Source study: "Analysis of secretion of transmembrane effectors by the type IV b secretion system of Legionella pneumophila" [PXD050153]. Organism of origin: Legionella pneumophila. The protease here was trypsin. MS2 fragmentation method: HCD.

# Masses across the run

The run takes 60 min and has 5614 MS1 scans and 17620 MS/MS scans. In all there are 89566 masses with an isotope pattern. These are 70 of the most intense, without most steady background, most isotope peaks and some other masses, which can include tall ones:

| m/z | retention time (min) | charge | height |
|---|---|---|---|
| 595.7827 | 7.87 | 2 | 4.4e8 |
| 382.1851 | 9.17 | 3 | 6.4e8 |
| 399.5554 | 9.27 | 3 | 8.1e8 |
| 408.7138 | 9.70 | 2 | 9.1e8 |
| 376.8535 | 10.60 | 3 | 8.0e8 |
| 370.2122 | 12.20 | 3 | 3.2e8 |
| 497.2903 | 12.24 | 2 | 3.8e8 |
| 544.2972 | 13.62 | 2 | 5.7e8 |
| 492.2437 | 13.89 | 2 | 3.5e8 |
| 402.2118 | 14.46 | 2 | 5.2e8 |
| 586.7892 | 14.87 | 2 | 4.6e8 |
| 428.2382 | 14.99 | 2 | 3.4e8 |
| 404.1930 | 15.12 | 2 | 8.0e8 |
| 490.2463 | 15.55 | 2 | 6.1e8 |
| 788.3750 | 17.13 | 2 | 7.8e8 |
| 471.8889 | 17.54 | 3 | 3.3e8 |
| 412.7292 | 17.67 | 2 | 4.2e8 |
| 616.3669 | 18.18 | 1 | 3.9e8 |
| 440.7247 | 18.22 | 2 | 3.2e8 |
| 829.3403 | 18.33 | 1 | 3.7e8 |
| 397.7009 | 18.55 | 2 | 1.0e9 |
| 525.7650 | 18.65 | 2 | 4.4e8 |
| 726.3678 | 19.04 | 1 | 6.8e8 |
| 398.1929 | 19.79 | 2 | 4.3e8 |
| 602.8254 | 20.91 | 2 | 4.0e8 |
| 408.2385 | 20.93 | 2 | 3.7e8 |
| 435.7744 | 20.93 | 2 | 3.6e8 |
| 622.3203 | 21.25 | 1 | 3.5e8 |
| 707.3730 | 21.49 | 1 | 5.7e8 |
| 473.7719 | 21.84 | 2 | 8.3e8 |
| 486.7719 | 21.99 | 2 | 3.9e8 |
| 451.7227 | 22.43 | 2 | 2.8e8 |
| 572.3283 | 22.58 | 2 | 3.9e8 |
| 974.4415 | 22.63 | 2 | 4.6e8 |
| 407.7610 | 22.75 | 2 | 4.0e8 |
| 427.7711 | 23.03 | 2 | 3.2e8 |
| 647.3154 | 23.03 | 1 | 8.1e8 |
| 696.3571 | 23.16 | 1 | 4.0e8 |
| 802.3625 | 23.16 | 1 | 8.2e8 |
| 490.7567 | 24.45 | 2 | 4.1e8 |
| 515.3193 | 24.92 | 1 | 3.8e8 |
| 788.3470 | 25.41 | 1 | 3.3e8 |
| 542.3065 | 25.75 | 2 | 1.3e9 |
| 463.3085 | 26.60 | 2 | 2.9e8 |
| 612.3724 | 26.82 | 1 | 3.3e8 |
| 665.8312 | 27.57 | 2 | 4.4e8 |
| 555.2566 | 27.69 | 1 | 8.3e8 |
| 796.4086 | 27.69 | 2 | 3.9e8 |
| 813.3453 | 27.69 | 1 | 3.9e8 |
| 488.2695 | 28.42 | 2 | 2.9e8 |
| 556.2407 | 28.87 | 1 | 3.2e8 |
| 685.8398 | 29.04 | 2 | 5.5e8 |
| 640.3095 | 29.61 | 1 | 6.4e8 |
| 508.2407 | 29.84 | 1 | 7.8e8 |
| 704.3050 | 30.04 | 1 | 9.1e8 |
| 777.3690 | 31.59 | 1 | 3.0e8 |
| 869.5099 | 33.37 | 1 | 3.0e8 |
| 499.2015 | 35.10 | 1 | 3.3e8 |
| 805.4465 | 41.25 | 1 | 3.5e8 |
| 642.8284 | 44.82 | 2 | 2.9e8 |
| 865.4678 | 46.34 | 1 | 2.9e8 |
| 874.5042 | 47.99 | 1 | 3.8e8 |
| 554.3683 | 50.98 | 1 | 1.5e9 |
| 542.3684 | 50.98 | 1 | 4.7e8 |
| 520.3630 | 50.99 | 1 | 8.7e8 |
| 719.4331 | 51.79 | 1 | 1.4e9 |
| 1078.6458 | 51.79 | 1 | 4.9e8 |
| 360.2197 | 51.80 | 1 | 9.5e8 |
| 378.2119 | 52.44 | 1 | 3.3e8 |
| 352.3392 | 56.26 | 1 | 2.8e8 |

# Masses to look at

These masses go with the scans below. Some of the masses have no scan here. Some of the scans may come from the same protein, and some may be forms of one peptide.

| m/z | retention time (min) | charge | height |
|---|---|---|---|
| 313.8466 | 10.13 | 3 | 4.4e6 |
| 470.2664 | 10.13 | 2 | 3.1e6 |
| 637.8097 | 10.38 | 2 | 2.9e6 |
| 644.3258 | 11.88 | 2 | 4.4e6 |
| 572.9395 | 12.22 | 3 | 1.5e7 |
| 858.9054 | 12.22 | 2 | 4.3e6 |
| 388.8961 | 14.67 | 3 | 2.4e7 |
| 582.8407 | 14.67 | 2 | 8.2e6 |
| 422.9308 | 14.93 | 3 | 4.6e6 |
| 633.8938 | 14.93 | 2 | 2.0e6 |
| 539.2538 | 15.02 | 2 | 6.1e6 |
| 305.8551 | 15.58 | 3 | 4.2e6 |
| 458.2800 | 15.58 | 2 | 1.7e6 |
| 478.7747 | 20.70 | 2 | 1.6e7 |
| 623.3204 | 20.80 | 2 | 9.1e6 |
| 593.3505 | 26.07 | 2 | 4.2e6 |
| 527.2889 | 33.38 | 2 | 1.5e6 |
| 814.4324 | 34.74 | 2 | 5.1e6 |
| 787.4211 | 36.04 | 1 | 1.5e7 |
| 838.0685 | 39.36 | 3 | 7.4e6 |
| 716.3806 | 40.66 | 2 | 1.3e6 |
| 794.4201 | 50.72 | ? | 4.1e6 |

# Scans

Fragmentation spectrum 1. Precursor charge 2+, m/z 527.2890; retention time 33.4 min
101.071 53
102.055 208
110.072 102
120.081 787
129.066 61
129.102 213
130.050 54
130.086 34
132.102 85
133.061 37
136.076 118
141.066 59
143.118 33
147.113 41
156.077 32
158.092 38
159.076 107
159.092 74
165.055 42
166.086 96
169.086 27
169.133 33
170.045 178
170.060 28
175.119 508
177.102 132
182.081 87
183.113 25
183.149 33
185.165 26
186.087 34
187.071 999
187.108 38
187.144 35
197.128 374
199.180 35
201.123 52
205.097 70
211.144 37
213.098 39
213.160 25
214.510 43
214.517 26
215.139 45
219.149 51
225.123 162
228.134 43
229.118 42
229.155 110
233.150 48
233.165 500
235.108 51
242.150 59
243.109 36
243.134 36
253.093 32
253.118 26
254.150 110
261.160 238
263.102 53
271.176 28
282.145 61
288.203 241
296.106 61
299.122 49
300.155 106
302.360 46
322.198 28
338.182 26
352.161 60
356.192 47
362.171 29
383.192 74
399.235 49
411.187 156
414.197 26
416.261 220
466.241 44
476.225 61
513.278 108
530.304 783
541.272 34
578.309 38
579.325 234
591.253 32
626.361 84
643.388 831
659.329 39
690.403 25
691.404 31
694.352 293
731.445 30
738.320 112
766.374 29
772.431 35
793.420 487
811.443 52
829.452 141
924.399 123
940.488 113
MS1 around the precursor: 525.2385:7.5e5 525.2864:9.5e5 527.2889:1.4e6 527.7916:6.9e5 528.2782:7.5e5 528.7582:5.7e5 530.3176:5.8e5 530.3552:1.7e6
Marked peaks: 101.071: Q immonium; 102.055: E immonium; 158.092: y1-NH3; 175.119: y1; 197.128: a2; 225.123: b2; 254.150: a3; 271.176: y2-NH3; 282.145: b3; 288.203: y2; 300.155: int IGE; 322.198: y5++; 356.192: int LNQ; 383.192: a4; 399.235: y3-NH3; 411.187: b4; 414.197: int GELN; 416.261: y3; 513.278: y4-NH3; 530.304: y4; 626.361: y5-NH3; 643.388: y5; 766.374: b7; 772.431: y6; 811.443: y7-H2O; 829.452: y7
Matches:
1. [-17.0265]-QIGELNQIR	0.99
Source protein: Coiled-coil-containing protein (legC6, Q5ZV52)

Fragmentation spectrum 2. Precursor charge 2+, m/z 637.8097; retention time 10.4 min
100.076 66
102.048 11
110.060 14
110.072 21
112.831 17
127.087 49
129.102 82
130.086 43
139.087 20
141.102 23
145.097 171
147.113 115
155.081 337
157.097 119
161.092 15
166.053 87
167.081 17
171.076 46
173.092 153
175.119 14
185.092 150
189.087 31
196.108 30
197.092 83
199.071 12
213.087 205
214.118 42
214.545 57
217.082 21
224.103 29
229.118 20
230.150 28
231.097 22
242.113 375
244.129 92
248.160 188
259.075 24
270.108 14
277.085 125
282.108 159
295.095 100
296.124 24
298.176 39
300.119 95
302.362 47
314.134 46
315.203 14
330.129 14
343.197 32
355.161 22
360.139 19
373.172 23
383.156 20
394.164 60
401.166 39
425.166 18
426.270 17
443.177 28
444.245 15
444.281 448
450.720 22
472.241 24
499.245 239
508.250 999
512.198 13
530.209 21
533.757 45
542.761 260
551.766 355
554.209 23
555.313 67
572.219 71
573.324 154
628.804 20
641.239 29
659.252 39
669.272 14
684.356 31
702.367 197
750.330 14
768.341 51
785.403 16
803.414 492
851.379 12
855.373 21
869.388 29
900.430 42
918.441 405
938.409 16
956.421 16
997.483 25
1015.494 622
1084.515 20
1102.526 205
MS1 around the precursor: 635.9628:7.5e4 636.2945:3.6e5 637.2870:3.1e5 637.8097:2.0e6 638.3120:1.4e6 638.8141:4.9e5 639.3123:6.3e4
Marked peaks: 129.102: y1-H2O; 130.086: y1-NH3; 145.097: a2; 147.113: y1; 155.081: b2-H2O; 157.097: int SP-CO; 161.092: int TS-CO; 167.081: int SP-H2O; 171.076: int TS-H2O; 173.092: b2; 185.092: int SP; 189.087: int TS; 199.071: int DT-H2O; 213.087: int PD; 217.082: int DT; 230.150: y2-H2O; 231.097: int TE; 242.113: b3-H2O; 248.160: y2; 282.108: int SPD-H2O; 296.124: int PDT-H2O; 298.176: int PVT; 300.119: int SPD; 314.134: int PDT; 360.139: int TEQ[+0.9840]; 401.166: int TSPD; 426.270: y4-H2O; 443.177: int PDTE; 444.281: y4; 450.720: y8-H2O++; 499.245: y9-H2O++; 508.250: y9++; 542.761: y10-H2O++; 551.766: y10++; 555.313: y5-H2O; 572.219: int PDTEQ[+0.9840]; 573.324: y5; 628.804: p-H2O++; 669.272: int PDTEQ[+0.9840]P; 684.356: y6-H2O; 702.367: y6; 785.403: y7-H2O; 803.414: y7; 900.430: y8-H2O; 918.441: y8; 997.483: y9-H2O; 1015.494: y9; 1084.515: y10-H2O; 1102.526: y10
Matches:
1. ATSPDTEQ[+0.9840]PVTK	0.99
Source protein: Coiled-coil-containing protein (legC6, Q5ZV52)

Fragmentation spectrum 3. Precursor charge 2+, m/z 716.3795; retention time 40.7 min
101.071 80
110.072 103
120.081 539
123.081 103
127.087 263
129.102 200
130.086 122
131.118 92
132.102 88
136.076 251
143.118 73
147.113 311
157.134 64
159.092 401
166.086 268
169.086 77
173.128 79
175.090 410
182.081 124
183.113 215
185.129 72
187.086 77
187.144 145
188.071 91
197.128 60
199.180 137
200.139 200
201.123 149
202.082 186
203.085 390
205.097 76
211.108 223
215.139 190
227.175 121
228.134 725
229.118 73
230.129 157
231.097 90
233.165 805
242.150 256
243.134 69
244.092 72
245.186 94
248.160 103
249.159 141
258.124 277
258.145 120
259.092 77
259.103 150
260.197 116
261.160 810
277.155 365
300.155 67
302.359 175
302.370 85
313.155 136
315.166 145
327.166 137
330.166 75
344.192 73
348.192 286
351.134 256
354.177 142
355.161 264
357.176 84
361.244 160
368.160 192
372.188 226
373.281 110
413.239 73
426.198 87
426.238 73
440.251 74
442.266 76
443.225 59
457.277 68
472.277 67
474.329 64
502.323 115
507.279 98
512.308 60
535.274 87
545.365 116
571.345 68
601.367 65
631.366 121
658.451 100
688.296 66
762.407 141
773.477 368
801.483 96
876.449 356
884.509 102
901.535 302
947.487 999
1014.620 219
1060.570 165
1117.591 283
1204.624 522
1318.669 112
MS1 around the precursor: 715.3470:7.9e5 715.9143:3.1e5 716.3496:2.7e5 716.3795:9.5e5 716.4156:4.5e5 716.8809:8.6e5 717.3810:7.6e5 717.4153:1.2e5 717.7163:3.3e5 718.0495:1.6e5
Marked peaks: 129.102: y1-H2O; 130.086: y1-NH3; 147.113: y1; 200.139: a2; 211.108: b2-NH3; 228.134: b2; 242.150: int GIA; 258.145: int SGI; 259.103: int NSG; 260.197: y2; 315.166: b3; 344.192: a4; 354.177: b4-H2O; 355.161: b4-NH3; 372.188: b4; 373.281: y3; 502.323: y4; 631.366: y5; 762.407: y6; 876.449: y7; 947.487: y8; 1060.570: y9; 1117.591: y10; 1204.624: y11; 1318.669: y12
Matches:
1. INSGIANMEELLK	0.99
Source protein: Coiled-coil-containing protein (legC6, Q5ZV52)

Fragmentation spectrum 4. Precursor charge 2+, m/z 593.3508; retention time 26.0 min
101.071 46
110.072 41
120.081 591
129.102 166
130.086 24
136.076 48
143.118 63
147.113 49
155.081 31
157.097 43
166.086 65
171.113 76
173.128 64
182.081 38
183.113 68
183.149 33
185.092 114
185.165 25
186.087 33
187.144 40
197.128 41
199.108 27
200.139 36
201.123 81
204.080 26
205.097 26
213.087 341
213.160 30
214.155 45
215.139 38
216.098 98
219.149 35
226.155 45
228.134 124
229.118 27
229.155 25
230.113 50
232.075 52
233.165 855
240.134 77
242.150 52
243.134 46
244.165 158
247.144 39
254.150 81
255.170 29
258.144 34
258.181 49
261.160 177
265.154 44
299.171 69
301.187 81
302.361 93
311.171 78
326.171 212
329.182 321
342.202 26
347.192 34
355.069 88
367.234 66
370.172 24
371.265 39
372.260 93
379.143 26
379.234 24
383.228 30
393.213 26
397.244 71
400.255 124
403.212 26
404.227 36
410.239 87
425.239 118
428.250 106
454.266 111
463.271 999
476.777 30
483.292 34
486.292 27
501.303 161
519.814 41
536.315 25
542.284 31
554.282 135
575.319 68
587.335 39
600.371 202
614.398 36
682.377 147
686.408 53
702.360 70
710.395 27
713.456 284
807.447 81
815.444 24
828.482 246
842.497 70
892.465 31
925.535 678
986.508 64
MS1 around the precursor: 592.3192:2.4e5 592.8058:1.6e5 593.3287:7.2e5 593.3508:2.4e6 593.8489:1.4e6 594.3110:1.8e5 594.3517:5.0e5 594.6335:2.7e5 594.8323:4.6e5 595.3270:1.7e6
Marked peaks: 120.081: F immonium; 129.102: y1-H2O; 130.086: y1-NH3; 147.113: y1; 185.092: int PD-CO; 185.165: int LV-CO; 201.123: int DL-CO; 213.087: int PD; 213.160: int LV; 226.155: y2-H2O; 229.118: int DL; 233.165: a2; 240.134: int EK-H2O; 244.165: y2; 258.144: int EK; 261.160: b2; 326.171: int LPD; 342.202: int LVE; 372.260: y3; 425.239: int PDLV; 454.266: y8-H2O++; 463.271: y8++; 483.292: y4-H2O; 501.303: y4; 519.814: y9++; 554.282: int PDLVE; 600.371: y5; 682.377: int PDLVEK; 713.456: y6; 828.482: y7; 925.535: y8
Matches:
1. FLPDLVEKPK	0.99
Source protein: Coiled-coil-containing protein (legC6, Q5ZV52)

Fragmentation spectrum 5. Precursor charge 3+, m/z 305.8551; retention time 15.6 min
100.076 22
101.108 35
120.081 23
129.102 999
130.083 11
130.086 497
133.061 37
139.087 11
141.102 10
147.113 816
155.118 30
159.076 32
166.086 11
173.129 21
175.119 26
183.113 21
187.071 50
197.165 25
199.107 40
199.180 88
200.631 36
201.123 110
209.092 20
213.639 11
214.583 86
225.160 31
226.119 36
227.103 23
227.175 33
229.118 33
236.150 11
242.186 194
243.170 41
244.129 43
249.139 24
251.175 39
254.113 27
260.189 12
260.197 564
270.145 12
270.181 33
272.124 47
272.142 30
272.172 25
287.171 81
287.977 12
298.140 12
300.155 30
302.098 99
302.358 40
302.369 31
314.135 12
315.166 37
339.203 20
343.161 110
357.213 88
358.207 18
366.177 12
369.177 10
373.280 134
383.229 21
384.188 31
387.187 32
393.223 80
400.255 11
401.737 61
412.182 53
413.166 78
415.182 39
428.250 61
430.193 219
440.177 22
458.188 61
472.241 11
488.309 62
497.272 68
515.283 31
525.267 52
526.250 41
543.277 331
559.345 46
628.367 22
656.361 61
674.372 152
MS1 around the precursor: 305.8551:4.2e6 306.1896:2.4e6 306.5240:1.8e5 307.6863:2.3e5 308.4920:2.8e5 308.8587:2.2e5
Marked peaks: 101.108: K immonium; 129.102: y1-H2O; 130.086: y1-NH3; 147.113: y1; 159.076: int DA-CO; 187.071: int DA; 199.180: int IL-CO; 201.123: int DI-CO; 225.160: b2-NH3; 227.175: int IL; 229.118: int DI; 242.186: b2; 243.170: y2-NH3; 244.129: int KD; 260.197: y2; 272.142: b5++; 300.155: int ADI; 302.098: int DAD; 315.166: int KDA; 339.203: b3-H2O; 357.213: b3; 373.280: y3; 393.223: y7-NH3++; 400.255: a4; 401.737: y7++; 415.182: int DADI; 428.250: b4; 430.193: int KDAD; 488.309: y4; 515.283: a5; 525.267: b5-H2O; 526.250: b5-NH3; 543.277: b5; 559.345: y5; 628.367: a6; 656.361: b6; 674.372: y6
Matches:
1. LKDADILK	0.99
Source protein: Coiled-coil-containing protein (legC6, Q5ZV52)

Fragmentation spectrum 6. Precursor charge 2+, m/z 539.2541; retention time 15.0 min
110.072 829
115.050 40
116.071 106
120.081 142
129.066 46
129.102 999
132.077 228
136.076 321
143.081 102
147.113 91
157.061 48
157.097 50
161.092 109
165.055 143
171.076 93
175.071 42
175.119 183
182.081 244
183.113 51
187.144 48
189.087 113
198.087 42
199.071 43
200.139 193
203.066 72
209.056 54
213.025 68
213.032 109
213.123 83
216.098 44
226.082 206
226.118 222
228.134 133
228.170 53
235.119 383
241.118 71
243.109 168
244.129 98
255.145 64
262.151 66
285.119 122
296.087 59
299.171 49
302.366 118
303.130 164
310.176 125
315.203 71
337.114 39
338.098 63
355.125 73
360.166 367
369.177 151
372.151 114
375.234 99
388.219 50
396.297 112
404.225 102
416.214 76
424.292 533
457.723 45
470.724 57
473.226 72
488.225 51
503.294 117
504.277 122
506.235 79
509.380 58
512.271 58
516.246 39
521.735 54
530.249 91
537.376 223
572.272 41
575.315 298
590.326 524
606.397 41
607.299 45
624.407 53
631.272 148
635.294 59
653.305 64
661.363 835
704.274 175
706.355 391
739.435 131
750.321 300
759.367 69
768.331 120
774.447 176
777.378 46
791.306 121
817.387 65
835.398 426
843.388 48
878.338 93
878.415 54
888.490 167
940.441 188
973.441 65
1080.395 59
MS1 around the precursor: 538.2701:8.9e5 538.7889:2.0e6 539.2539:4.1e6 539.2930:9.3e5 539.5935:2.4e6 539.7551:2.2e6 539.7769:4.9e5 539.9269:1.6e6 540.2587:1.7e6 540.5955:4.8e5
Marked peaks: 175.119: y1; 226.082: b2-NH3; 243.109: b2; 244.129: y4-NH3++; 262.151: y2; 355.125: b3-NH3; 372.151: b3; 375.234: y3; 473.226: y8-H2O++; 504.277: y4; 530.249: p-H2O++; 575.315: y5; 706.355: y6; 817.387: y7-H2O; 835.398: y7
Matches:
1. NQEMAELSR	0.99
Source protein: Coiled-coil-containing protein (legC6, Q5ZV52)

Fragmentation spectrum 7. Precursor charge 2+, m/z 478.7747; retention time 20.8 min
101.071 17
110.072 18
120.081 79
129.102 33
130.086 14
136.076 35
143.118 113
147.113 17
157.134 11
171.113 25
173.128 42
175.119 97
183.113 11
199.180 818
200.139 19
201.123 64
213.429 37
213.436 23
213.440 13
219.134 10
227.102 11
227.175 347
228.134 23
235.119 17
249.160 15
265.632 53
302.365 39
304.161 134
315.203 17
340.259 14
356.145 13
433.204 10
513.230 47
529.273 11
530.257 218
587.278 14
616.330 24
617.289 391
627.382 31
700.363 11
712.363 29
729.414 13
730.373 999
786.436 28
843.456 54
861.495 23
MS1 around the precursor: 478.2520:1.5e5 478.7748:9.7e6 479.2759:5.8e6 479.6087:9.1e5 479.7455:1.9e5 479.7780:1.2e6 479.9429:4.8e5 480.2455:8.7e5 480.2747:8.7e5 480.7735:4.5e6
Marked peaks: 173.128: int IS-CO; 175.119: y1; 183.113: int IS-H2O; 199.180: a2; 201.123: int IS; 227.102: int PE; 227.175: b2; 265.632: y4++; 304.161: y2; 340.259: b3; 356.145: int PEE; 433.204: y3; 513.230: y4-NH3; 530.257: y4; 617.289: y5; 712.363: y6-H2O; 730.373: y6; 843.456: y7
Matches:
1. LIISPEER	0.99
Source protein: Coiled-coil-containing protein (legC6, Q5ZV52)

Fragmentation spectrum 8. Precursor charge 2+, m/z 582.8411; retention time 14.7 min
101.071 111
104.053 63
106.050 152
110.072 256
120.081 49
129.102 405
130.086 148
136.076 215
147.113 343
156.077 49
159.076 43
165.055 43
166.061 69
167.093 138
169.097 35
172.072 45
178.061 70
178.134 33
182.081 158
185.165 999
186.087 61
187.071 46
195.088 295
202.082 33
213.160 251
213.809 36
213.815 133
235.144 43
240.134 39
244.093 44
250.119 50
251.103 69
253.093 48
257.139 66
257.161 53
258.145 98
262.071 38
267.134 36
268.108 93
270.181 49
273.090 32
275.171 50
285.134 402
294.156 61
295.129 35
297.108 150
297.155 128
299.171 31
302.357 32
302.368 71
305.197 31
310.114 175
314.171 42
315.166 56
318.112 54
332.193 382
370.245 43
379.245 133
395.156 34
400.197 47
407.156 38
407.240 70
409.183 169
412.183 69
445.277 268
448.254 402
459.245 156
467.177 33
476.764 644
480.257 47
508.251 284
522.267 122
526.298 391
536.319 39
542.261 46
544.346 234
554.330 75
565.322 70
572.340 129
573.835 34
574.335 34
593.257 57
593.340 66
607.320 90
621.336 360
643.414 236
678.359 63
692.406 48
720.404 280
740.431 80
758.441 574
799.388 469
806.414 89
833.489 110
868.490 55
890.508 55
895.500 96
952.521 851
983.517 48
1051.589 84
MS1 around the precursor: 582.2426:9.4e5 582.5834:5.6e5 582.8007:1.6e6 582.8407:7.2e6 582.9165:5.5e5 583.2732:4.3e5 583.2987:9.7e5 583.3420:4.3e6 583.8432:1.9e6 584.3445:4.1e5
Marked peaks: 101.071: Q immonium; 110.072: H immonium; 129.102: y1-H2O; 130.086: y1-NH3; 147.113: y1; 167.093: int GH-CO; 185.165: a2; 186.087: int GQ; 195.088: int GH; 213.160: b2; 253.093: int HD; 257.161: y2-H2O; 258.145: y2-NH3; 270.181: b3; 275.171: y2; 294.156: int VGH; 299.171: int IGQ; 310.114: int GHD; 314.171: int DVV; 315.166: y3-NH3; 332.193: y3; 379.245: a4; 407.240: b4; 409.183: int VGHD; 445.277: y4; 448.254: y8++; 476.764: y9++; 522.267: b5; 526.298: y10++; 544.346: y5; 573.835: p-H2O++; 574.335: p-H2O++ isotope; 593.340: a6; 621.336: b6; 643.414: y6; 692.406: a7; 720.404: b7; 740.431: y7-H2O; 758.441: y7; 833.489: b8; 890.508: b9; 895.500: y8; 952.521: y9; 1051.589: y10
Matches:
1. IVGHDVVIGQK	0.99
Source protein: Coiled-coil-containing protein (legC6, Q5ZV52)

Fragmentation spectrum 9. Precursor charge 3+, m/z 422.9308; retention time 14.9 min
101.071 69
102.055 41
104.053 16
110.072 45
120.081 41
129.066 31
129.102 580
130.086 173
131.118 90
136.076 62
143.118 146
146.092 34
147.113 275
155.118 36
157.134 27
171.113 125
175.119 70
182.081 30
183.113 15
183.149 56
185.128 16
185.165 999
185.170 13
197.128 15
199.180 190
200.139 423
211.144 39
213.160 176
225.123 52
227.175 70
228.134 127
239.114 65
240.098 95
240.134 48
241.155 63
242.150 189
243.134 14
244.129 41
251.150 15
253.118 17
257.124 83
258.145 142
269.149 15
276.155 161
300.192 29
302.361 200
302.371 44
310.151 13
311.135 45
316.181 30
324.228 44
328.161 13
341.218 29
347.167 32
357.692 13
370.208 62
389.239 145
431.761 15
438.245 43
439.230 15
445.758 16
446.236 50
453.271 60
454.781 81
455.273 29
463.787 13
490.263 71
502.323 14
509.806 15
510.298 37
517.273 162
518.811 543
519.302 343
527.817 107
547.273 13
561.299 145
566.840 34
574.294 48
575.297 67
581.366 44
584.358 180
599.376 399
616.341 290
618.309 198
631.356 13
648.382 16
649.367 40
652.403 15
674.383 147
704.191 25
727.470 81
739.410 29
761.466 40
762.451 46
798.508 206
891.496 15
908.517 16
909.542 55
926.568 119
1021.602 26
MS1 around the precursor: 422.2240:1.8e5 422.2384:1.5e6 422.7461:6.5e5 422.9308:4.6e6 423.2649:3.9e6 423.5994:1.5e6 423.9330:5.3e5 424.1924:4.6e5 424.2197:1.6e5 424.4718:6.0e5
Marked peaks: 101.071: Q immonium; 102.055: E immonium; 129.102: y1-H2O; 130.086: y1-NH3; 147.113: y1; 183.149: int PI-CO; 185.165: a2; 199.180: int IL-CO; 200.139: int AK; 211.144: int PI; 213.160: b2; 225.123: int LE-H2O; 227.175: int IL; 242.150: int IQ; 243.134: int LE; 257.124: int QQ; 258.145: y2-H2O; 276.155: y2; 300.192: y5++; 324.228: int PIL; 328.161: int QQA; 341.218: b3; 370.208: int IQQ; 389.239: y3; 453.271: int PILE; 454.781: y8-H2O++; 455.273: y8-NH3++; 463.787: y8++; 502.323: y4; 518.811: y9-H2O++; 519.302: y9-NH3++; 527.817: y9++; 581.366: y5-H2O; 584.358: y10++; 599.376: y5; 727.470: y6; 798.508: y7; 909.542: y8-NH3; 926.568: y8
Matches:
1. VIQQAKPILEK	0.99
Source protein: Coiled-coil-containing protein (legC6, Q5ZV52)

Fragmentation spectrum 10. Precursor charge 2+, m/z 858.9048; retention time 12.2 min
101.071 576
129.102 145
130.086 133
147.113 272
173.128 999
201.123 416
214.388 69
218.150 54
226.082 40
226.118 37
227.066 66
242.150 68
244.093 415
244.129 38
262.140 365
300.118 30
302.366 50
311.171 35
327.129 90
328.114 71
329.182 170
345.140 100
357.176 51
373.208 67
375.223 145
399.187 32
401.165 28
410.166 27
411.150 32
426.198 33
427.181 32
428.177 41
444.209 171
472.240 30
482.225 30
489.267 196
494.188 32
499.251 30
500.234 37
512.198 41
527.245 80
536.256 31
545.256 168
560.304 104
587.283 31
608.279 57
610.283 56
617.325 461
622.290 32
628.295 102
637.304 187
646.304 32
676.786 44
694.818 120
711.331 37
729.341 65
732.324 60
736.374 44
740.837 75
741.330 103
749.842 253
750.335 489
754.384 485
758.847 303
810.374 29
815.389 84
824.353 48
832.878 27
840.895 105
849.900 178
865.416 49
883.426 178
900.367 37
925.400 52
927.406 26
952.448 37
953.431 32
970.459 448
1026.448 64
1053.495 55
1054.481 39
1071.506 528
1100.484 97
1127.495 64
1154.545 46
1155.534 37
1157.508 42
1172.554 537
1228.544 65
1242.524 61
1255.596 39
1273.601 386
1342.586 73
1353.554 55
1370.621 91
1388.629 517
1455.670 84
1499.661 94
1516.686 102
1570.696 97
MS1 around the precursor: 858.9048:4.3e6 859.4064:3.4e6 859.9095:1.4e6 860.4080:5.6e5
Marked peaks: 101.071: Q immonium; 129.102: y1-H2O; 130.086: y1-NH3; 147.113: y1; 173.128: a2; 201.123: b2; 242.150: int LQ; 244.093: int QD; 244.129: y2-H2O; 262.140: y2; 311.171: b3-H2O; 327.129: int QDT-H2O; 329.182: b3; 345.140: int QDT; 357.176: int LQD; 375.223: y3; 426.198: b4-H2O; 427.181: b4-NH3; 444.209: b4; 472.240: y4-NH3; 489.267: y4; 527.245: b5-H2O; 536.256: y10++; 545.256: b5; 560.304: y5; 617.325: y6; 628.295: b6-H2O; 637.304: y12++; 646.304: b6; 694.818: y13++; 729.341: b7-H2O; 736.374: y7-H2O; 749.842: y14-H2O++; 750.335: y14-NH3++; 754.384: y7; 758.847: y14++; 815.389: y15++; 849.900: p-H2O++; 865.416: y8-H2O; 883.426: y8; 952.448: y9-H2O; 953.431: y9-NH3; 970.459: y9; 1053.495: y10-H2O; 1054.481: y10-NH3; 1071.506: y10; 1100.484: b10; 1154.545: y11-H2O; 1155.534: y11-NH3; 1157.508: b11; 1172.554: y11; 1228.544: b12; 1255.596: y12-H2O; 1273.601: y12; 1342.586: b13; 1370.621: y13-H2O; 1388.629: y13; 1455.670: b14; 1499.661: y14-NH3; 1516.686: y14; 1570.696: b15
Matches:
1. SLQDTTTSEHGANLDK	0.99
Source protein: Coiled-coil-containing protein (legC6, Q5ZV52)

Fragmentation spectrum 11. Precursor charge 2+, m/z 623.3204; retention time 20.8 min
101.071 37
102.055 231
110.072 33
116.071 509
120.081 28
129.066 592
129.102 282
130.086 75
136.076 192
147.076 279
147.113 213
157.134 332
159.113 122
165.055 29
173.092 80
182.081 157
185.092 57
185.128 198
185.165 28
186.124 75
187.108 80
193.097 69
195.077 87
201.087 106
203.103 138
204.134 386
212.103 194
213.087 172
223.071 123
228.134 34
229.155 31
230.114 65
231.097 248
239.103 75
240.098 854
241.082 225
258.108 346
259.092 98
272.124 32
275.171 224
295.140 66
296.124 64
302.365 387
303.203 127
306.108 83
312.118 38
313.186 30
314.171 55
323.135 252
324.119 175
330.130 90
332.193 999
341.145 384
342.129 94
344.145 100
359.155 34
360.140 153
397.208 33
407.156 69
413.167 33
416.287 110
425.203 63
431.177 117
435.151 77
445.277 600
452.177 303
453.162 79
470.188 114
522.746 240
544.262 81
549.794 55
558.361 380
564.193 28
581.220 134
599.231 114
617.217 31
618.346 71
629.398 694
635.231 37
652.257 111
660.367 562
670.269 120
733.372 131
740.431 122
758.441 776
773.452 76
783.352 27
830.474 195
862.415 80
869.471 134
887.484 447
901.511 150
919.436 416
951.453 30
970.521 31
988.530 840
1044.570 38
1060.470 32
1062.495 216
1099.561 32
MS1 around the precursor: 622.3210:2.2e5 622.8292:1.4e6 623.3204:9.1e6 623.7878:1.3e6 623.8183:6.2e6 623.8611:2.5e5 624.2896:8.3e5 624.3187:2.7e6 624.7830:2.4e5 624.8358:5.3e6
Marked peaks: 101.071: Q immonium; 102.055: a1; 129.066: int GA; 129.102: y1-H2O; 130.086: y1-NH3; 147.113: y1; 157.134: int AL-CO; 173.092: int EA-CO; 185.128: int AL; 186.124: y2-H2O; 187.108: y2-NH3; 201.087: int EA; 203.103: int TE-CO; 204.134: y2; 213.087: int TE-H2O; 230.114: a2; 231.097: int TE; 240.098: b2-H2O; 241.082: b2-NH3; 258.108: b2; 259.092: int EE; 275.171: y3; 312.118: int EEA-H2O; 314.171: int EAL; 330.130: int EEA; 332.193: y4; 341.145: b3-H2O; 342.129: b3-NH3; 359.155: b3; 360.140: int TEE; 431.177: int TEEA; 445.277: y5; 470.188: b4-H2O; 549.794: y11-H2O++; 558.361: y6; 599.231: b5-H2O; 629.398: y7; 670.269: b6-H2O; 740.431: y8-H2O; 758.441: y8; 783.352: b7-H2O; 869.471: y9-H2O; 887.484: y9; 970.521: y10-H2O; 988.530: y10; 1099.561: y11-NH3
Matches:
1. EQTEEALLGAGK	0.99
Source protein: Coiled-coil-containing protein (legC6, Q5ZV52)

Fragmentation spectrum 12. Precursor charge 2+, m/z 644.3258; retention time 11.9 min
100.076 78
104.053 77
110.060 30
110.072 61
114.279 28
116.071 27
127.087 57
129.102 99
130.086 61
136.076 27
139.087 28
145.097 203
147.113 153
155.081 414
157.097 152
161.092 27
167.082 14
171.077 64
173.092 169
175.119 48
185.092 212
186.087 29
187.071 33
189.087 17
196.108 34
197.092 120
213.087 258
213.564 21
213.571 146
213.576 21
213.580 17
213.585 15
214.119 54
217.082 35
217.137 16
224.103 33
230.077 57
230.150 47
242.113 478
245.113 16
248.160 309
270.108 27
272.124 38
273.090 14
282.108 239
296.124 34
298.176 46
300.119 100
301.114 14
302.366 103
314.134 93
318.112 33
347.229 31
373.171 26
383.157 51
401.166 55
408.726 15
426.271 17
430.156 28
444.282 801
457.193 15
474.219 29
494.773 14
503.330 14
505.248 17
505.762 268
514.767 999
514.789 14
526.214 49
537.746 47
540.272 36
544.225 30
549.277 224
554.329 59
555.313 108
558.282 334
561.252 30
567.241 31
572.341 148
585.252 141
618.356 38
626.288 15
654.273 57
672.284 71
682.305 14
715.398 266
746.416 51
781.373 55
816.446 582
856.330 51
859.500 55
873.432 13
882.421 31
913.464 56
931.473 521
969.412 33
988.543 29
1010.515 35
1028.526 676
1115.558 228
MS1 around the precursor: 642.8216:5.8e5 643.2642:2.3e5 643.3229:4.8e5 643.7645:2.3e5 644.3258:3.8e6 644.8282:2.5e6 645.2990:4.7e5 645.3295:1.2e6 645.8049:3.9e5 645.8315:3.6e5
Compared with scan 2, the neutral mass is about 13.03 Da heavier. Shared peaks include scan 2's b2, y1, y2 and y4. Shifted by that mass, divided by the ion's charge: scan 2's y6 to 715.398, y7 to 816.446, y8 to 931.473, y9 to 1028.526, y9++ to 514.767.
Marked peaks: 129.102: y1-H2O; 130.086: y1-NH3; 145.097: a2; 147.113: y1; 155.081: b2-H2O; 157.097: int SP-CO; 161.092: int TS-CO; 167.082: int SP-H2O; 171.077: int TS-H2O; 173.092: b2; 185.092: int SP; 189.087: int TS; 213.087: int PD; 217.082: int DT; 230.150: y2-H2O; 242.113: b3-H2O; 245.113: int TE[+14.0157]; 248.160: y2; 272.124: int E[+14.0157]Q; 282.108: int SPD-H2O; 296.124: int PDT-H2O; 298.176: int PVT; 300.119: int SPD; 314.134: int PDT; 347.229: y3; 373.171: int TE[+14.0157]Q; 401.166: int TSPD; 408.726: y7++; 426.271: y4-H2O; 444.282: y4; 457.193: int PDTE[+14.0157]; 505.762: y9-H2O++; 514.767: y9++; 549.277: y10-H2O++; 554.329: y5-H2O; 555.313: y5-NH3; 558.282: y10++; 572.341: y5; 585.252: int PDTE[+14.0157]Q; 682.305: int PDTE[+14.0157]QP; 715.398: y6; 816.446: y7; 913.464: y8-H2O; 931.473: y8; 1010.515: y9-H2O; 1028.526: y9; 1115.558: y10
Matches:
1. ATSPDTE[+14.0157]QPVTK	0.90
Source protein: Coiled-coil-containing protein (legC6, Q5ZV52)

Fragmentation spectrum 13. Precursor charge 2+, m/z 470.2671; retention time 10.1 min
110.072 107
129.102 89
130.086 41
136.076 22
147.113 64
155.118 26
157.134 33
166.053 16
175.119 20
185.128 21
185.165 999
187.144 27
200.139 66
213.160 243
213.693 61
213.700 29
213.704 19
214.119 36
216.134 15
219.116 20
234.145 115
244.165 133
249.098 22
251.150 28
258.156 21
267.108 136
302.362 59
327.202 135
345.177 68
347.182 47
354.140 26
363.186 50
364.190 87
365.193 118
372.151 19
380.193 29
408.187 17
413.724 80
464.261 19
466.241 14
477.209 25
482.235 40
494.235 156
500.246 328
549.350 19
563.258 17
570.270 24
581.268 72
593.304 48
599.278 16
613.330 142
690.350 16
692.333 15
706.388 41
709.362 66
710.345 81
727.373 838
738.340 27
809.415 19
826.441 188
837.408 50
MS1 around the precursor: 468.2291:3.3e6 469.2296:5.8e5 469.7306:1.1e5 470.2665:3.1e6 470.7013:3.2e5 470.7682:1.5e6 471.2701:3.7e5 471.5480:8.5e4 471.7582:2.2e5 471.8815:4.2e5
Marked peaks: 110.072: H immonium; 129.102: y1-H2O; 130.086: y1-NH3; 147.113: y1; 185.165: a2; 213.160: b2; 214.119: int VN; 216.134: y2-H2O; 234.145: y2; 249.098: int HE-H2O; 251.150: int IH; 267.108: int HE; 327.202: b3; 345.177: y3-H2O; 354.140: int HES; 363.186: y3; 364.190: y6++; 365.193: int NIH; 380.193: int IHE; 413.724: y7++; 464.261: int VNIH; 482.235: y4-H2O; 494.235: int NIHE; 500.246: y4; 613.330: y5; 706.388: b6; 709.362: y6-H2O; 710.345: y6-NH3; 727.373: y6; 809.415: y7-NH3; 826.441: y7
Matches:
1. LVNIHESK	0.99
Source protein: Coiled-coil-containing protein (legC6, Q5ZV52)

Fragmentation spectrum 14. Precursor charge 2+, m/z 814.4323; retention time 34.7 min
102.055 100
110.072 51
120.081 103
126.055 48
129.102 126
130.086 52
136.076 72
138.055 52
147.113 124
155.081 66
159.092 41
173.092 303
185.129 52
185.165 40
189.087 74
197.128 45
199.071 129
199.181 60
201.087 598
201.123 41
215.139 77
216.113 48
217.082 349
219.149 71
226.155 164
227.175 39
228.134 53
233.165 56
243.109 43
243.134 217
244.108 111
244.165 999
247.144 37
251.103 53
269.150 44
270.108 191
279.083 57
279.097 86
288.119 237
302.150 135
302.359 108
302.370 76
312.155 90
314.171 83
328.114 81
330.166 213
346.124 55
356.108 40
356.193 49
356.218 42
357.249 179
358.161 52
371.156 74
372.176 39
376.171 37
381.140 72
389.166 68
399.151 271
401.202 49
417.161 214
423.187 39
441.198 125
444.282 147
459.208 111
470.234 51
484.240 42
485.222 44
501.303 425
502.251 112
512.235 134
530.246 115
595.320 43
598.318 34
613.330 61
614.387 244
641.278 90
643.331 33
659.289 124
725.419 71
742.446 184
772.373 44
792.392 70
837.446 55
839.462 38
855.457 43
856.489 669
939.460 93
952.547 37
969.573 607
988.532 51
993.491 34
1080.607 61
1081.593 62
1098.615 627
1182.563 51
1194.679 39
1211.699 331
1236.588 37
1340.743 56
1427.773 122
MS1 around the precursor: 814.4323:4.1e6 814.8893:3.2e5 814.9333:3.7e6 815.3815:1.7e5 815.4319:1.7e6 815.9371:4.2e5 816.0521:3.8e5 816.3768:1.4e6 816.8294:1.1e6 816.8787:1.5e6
Marked peaks: 102.055: E immonium; 129.102: y1-H2O; 130.086: y1-NH3; 147.113: y1; 173.092: a2; 189.087: int ES-CO; 199.071: int ES-H2O; 201.087: b2; 201.123: int SL; 215.139: int EL-CO; 217.082: int ES; 226.155: y2-H2O; 228.134: int LN; 243.109: int NQ; 243.134: int EL; 244.165: y2; 270.108: b3-H2O; 288.119: b3; 312.155: int SEL-H2O; 328.114: int ESE-H2O; 330.166: int SEL; 346.124: int ESE; 356.193: int LNQ; 356.218: int LEL; 357.249: y3; 372.176: int ELE; 389.166: a4; 399.151: b4-H2O; 417.161: b4; 444.282: y4; 459.208: int ESEL; 501.303: y5; 502.251: a5; 512.235: b5-H2O; 530.246: b5; 614.387: y6; 641.278: b6-H2O; 659.289: b6; 725.419: y7-NH3; 742.446: y7; 772.373: b7; 839.462: y8-NH3; 856.489: y8; 952.547: y9-NH3; 969.573: y9; 1080.607: y10-H2O; 1081.593: y10-NH3; 1098.615: y10; 1194.679: y11-NH3; 1211.699: y11; 1340.743: y12; 1427.773: y13
Matches:
1. AESELELNQLGSLPK	0.99
Source protein: Coiled-coil-containing protein (legC6, Q5ZV52)

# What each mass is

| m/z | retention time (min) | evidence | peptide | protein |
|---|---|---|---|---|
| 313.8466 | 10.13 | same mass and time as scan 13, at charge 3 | LVNIHESK | legC6 |
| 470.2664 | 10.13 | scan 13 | LVNIHESK | legC6 |
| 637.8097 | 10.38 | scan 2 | ATSPDTEQ[+0.9840]PVTK | legC6 |
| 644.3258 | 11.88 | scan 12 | ATSPDTE[+14.0157]QPVTK | legC6 |
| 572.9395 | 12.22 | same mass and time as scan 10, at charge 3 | SLQDTTTSEHGANLDK | legC6 |
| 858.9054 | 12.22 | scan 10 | SLQDTTTSEHGANLDK | legC6 |
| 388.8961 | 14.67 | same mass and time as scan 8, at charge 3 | IVGHDVVIGQK | legC6 |
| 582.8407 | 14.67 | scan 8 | IVGHDVVIGQK | legC6 |
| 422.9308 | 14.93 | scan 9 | VIQQAKPILEK | legC6 |
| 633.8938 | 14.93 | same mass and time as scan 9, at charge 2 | VIQQAKPILEK | legC6 |
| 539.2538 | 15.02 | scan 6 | NQEMAELSR | legC6 |
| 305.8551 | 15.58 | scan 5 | LKDADILK | legC6 |
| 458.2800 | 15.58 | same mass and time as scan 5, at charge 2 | LKDADILK | legC6 |
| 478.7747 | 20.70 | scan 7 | LIISPEER | legC6 |
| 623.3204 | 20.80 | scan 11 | EQTEEALLGAGK | legC6 |
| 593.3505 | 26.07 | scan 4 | FLPDLVEKPK | legC6 |
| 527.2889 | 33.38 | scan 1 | [-17.0265]-QIGELNQIR | legC6 |
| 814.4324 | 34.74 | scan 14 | AESELELNQLGSLPK | legC6 |
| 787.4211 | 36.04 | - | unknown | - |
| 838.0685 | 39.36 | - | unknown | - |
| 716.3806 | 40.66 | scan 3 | INSGIANMEELLK | legC6 |
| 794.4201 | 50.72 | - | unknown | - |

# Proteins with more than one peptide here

- Scans 1, 2, 3, 4, 5, 6, 7, 8, 9, 10, 11, 12, 13 and 14: 13 peptides of Coiled-coil-containing protein (legC6, Q5ZV52). These scans cover residues 65-81, 135-147, 172-188, 227-234, 243-258, 409-419, 470-481, 498-519, 602-612 and 658-672 of its 672 residues.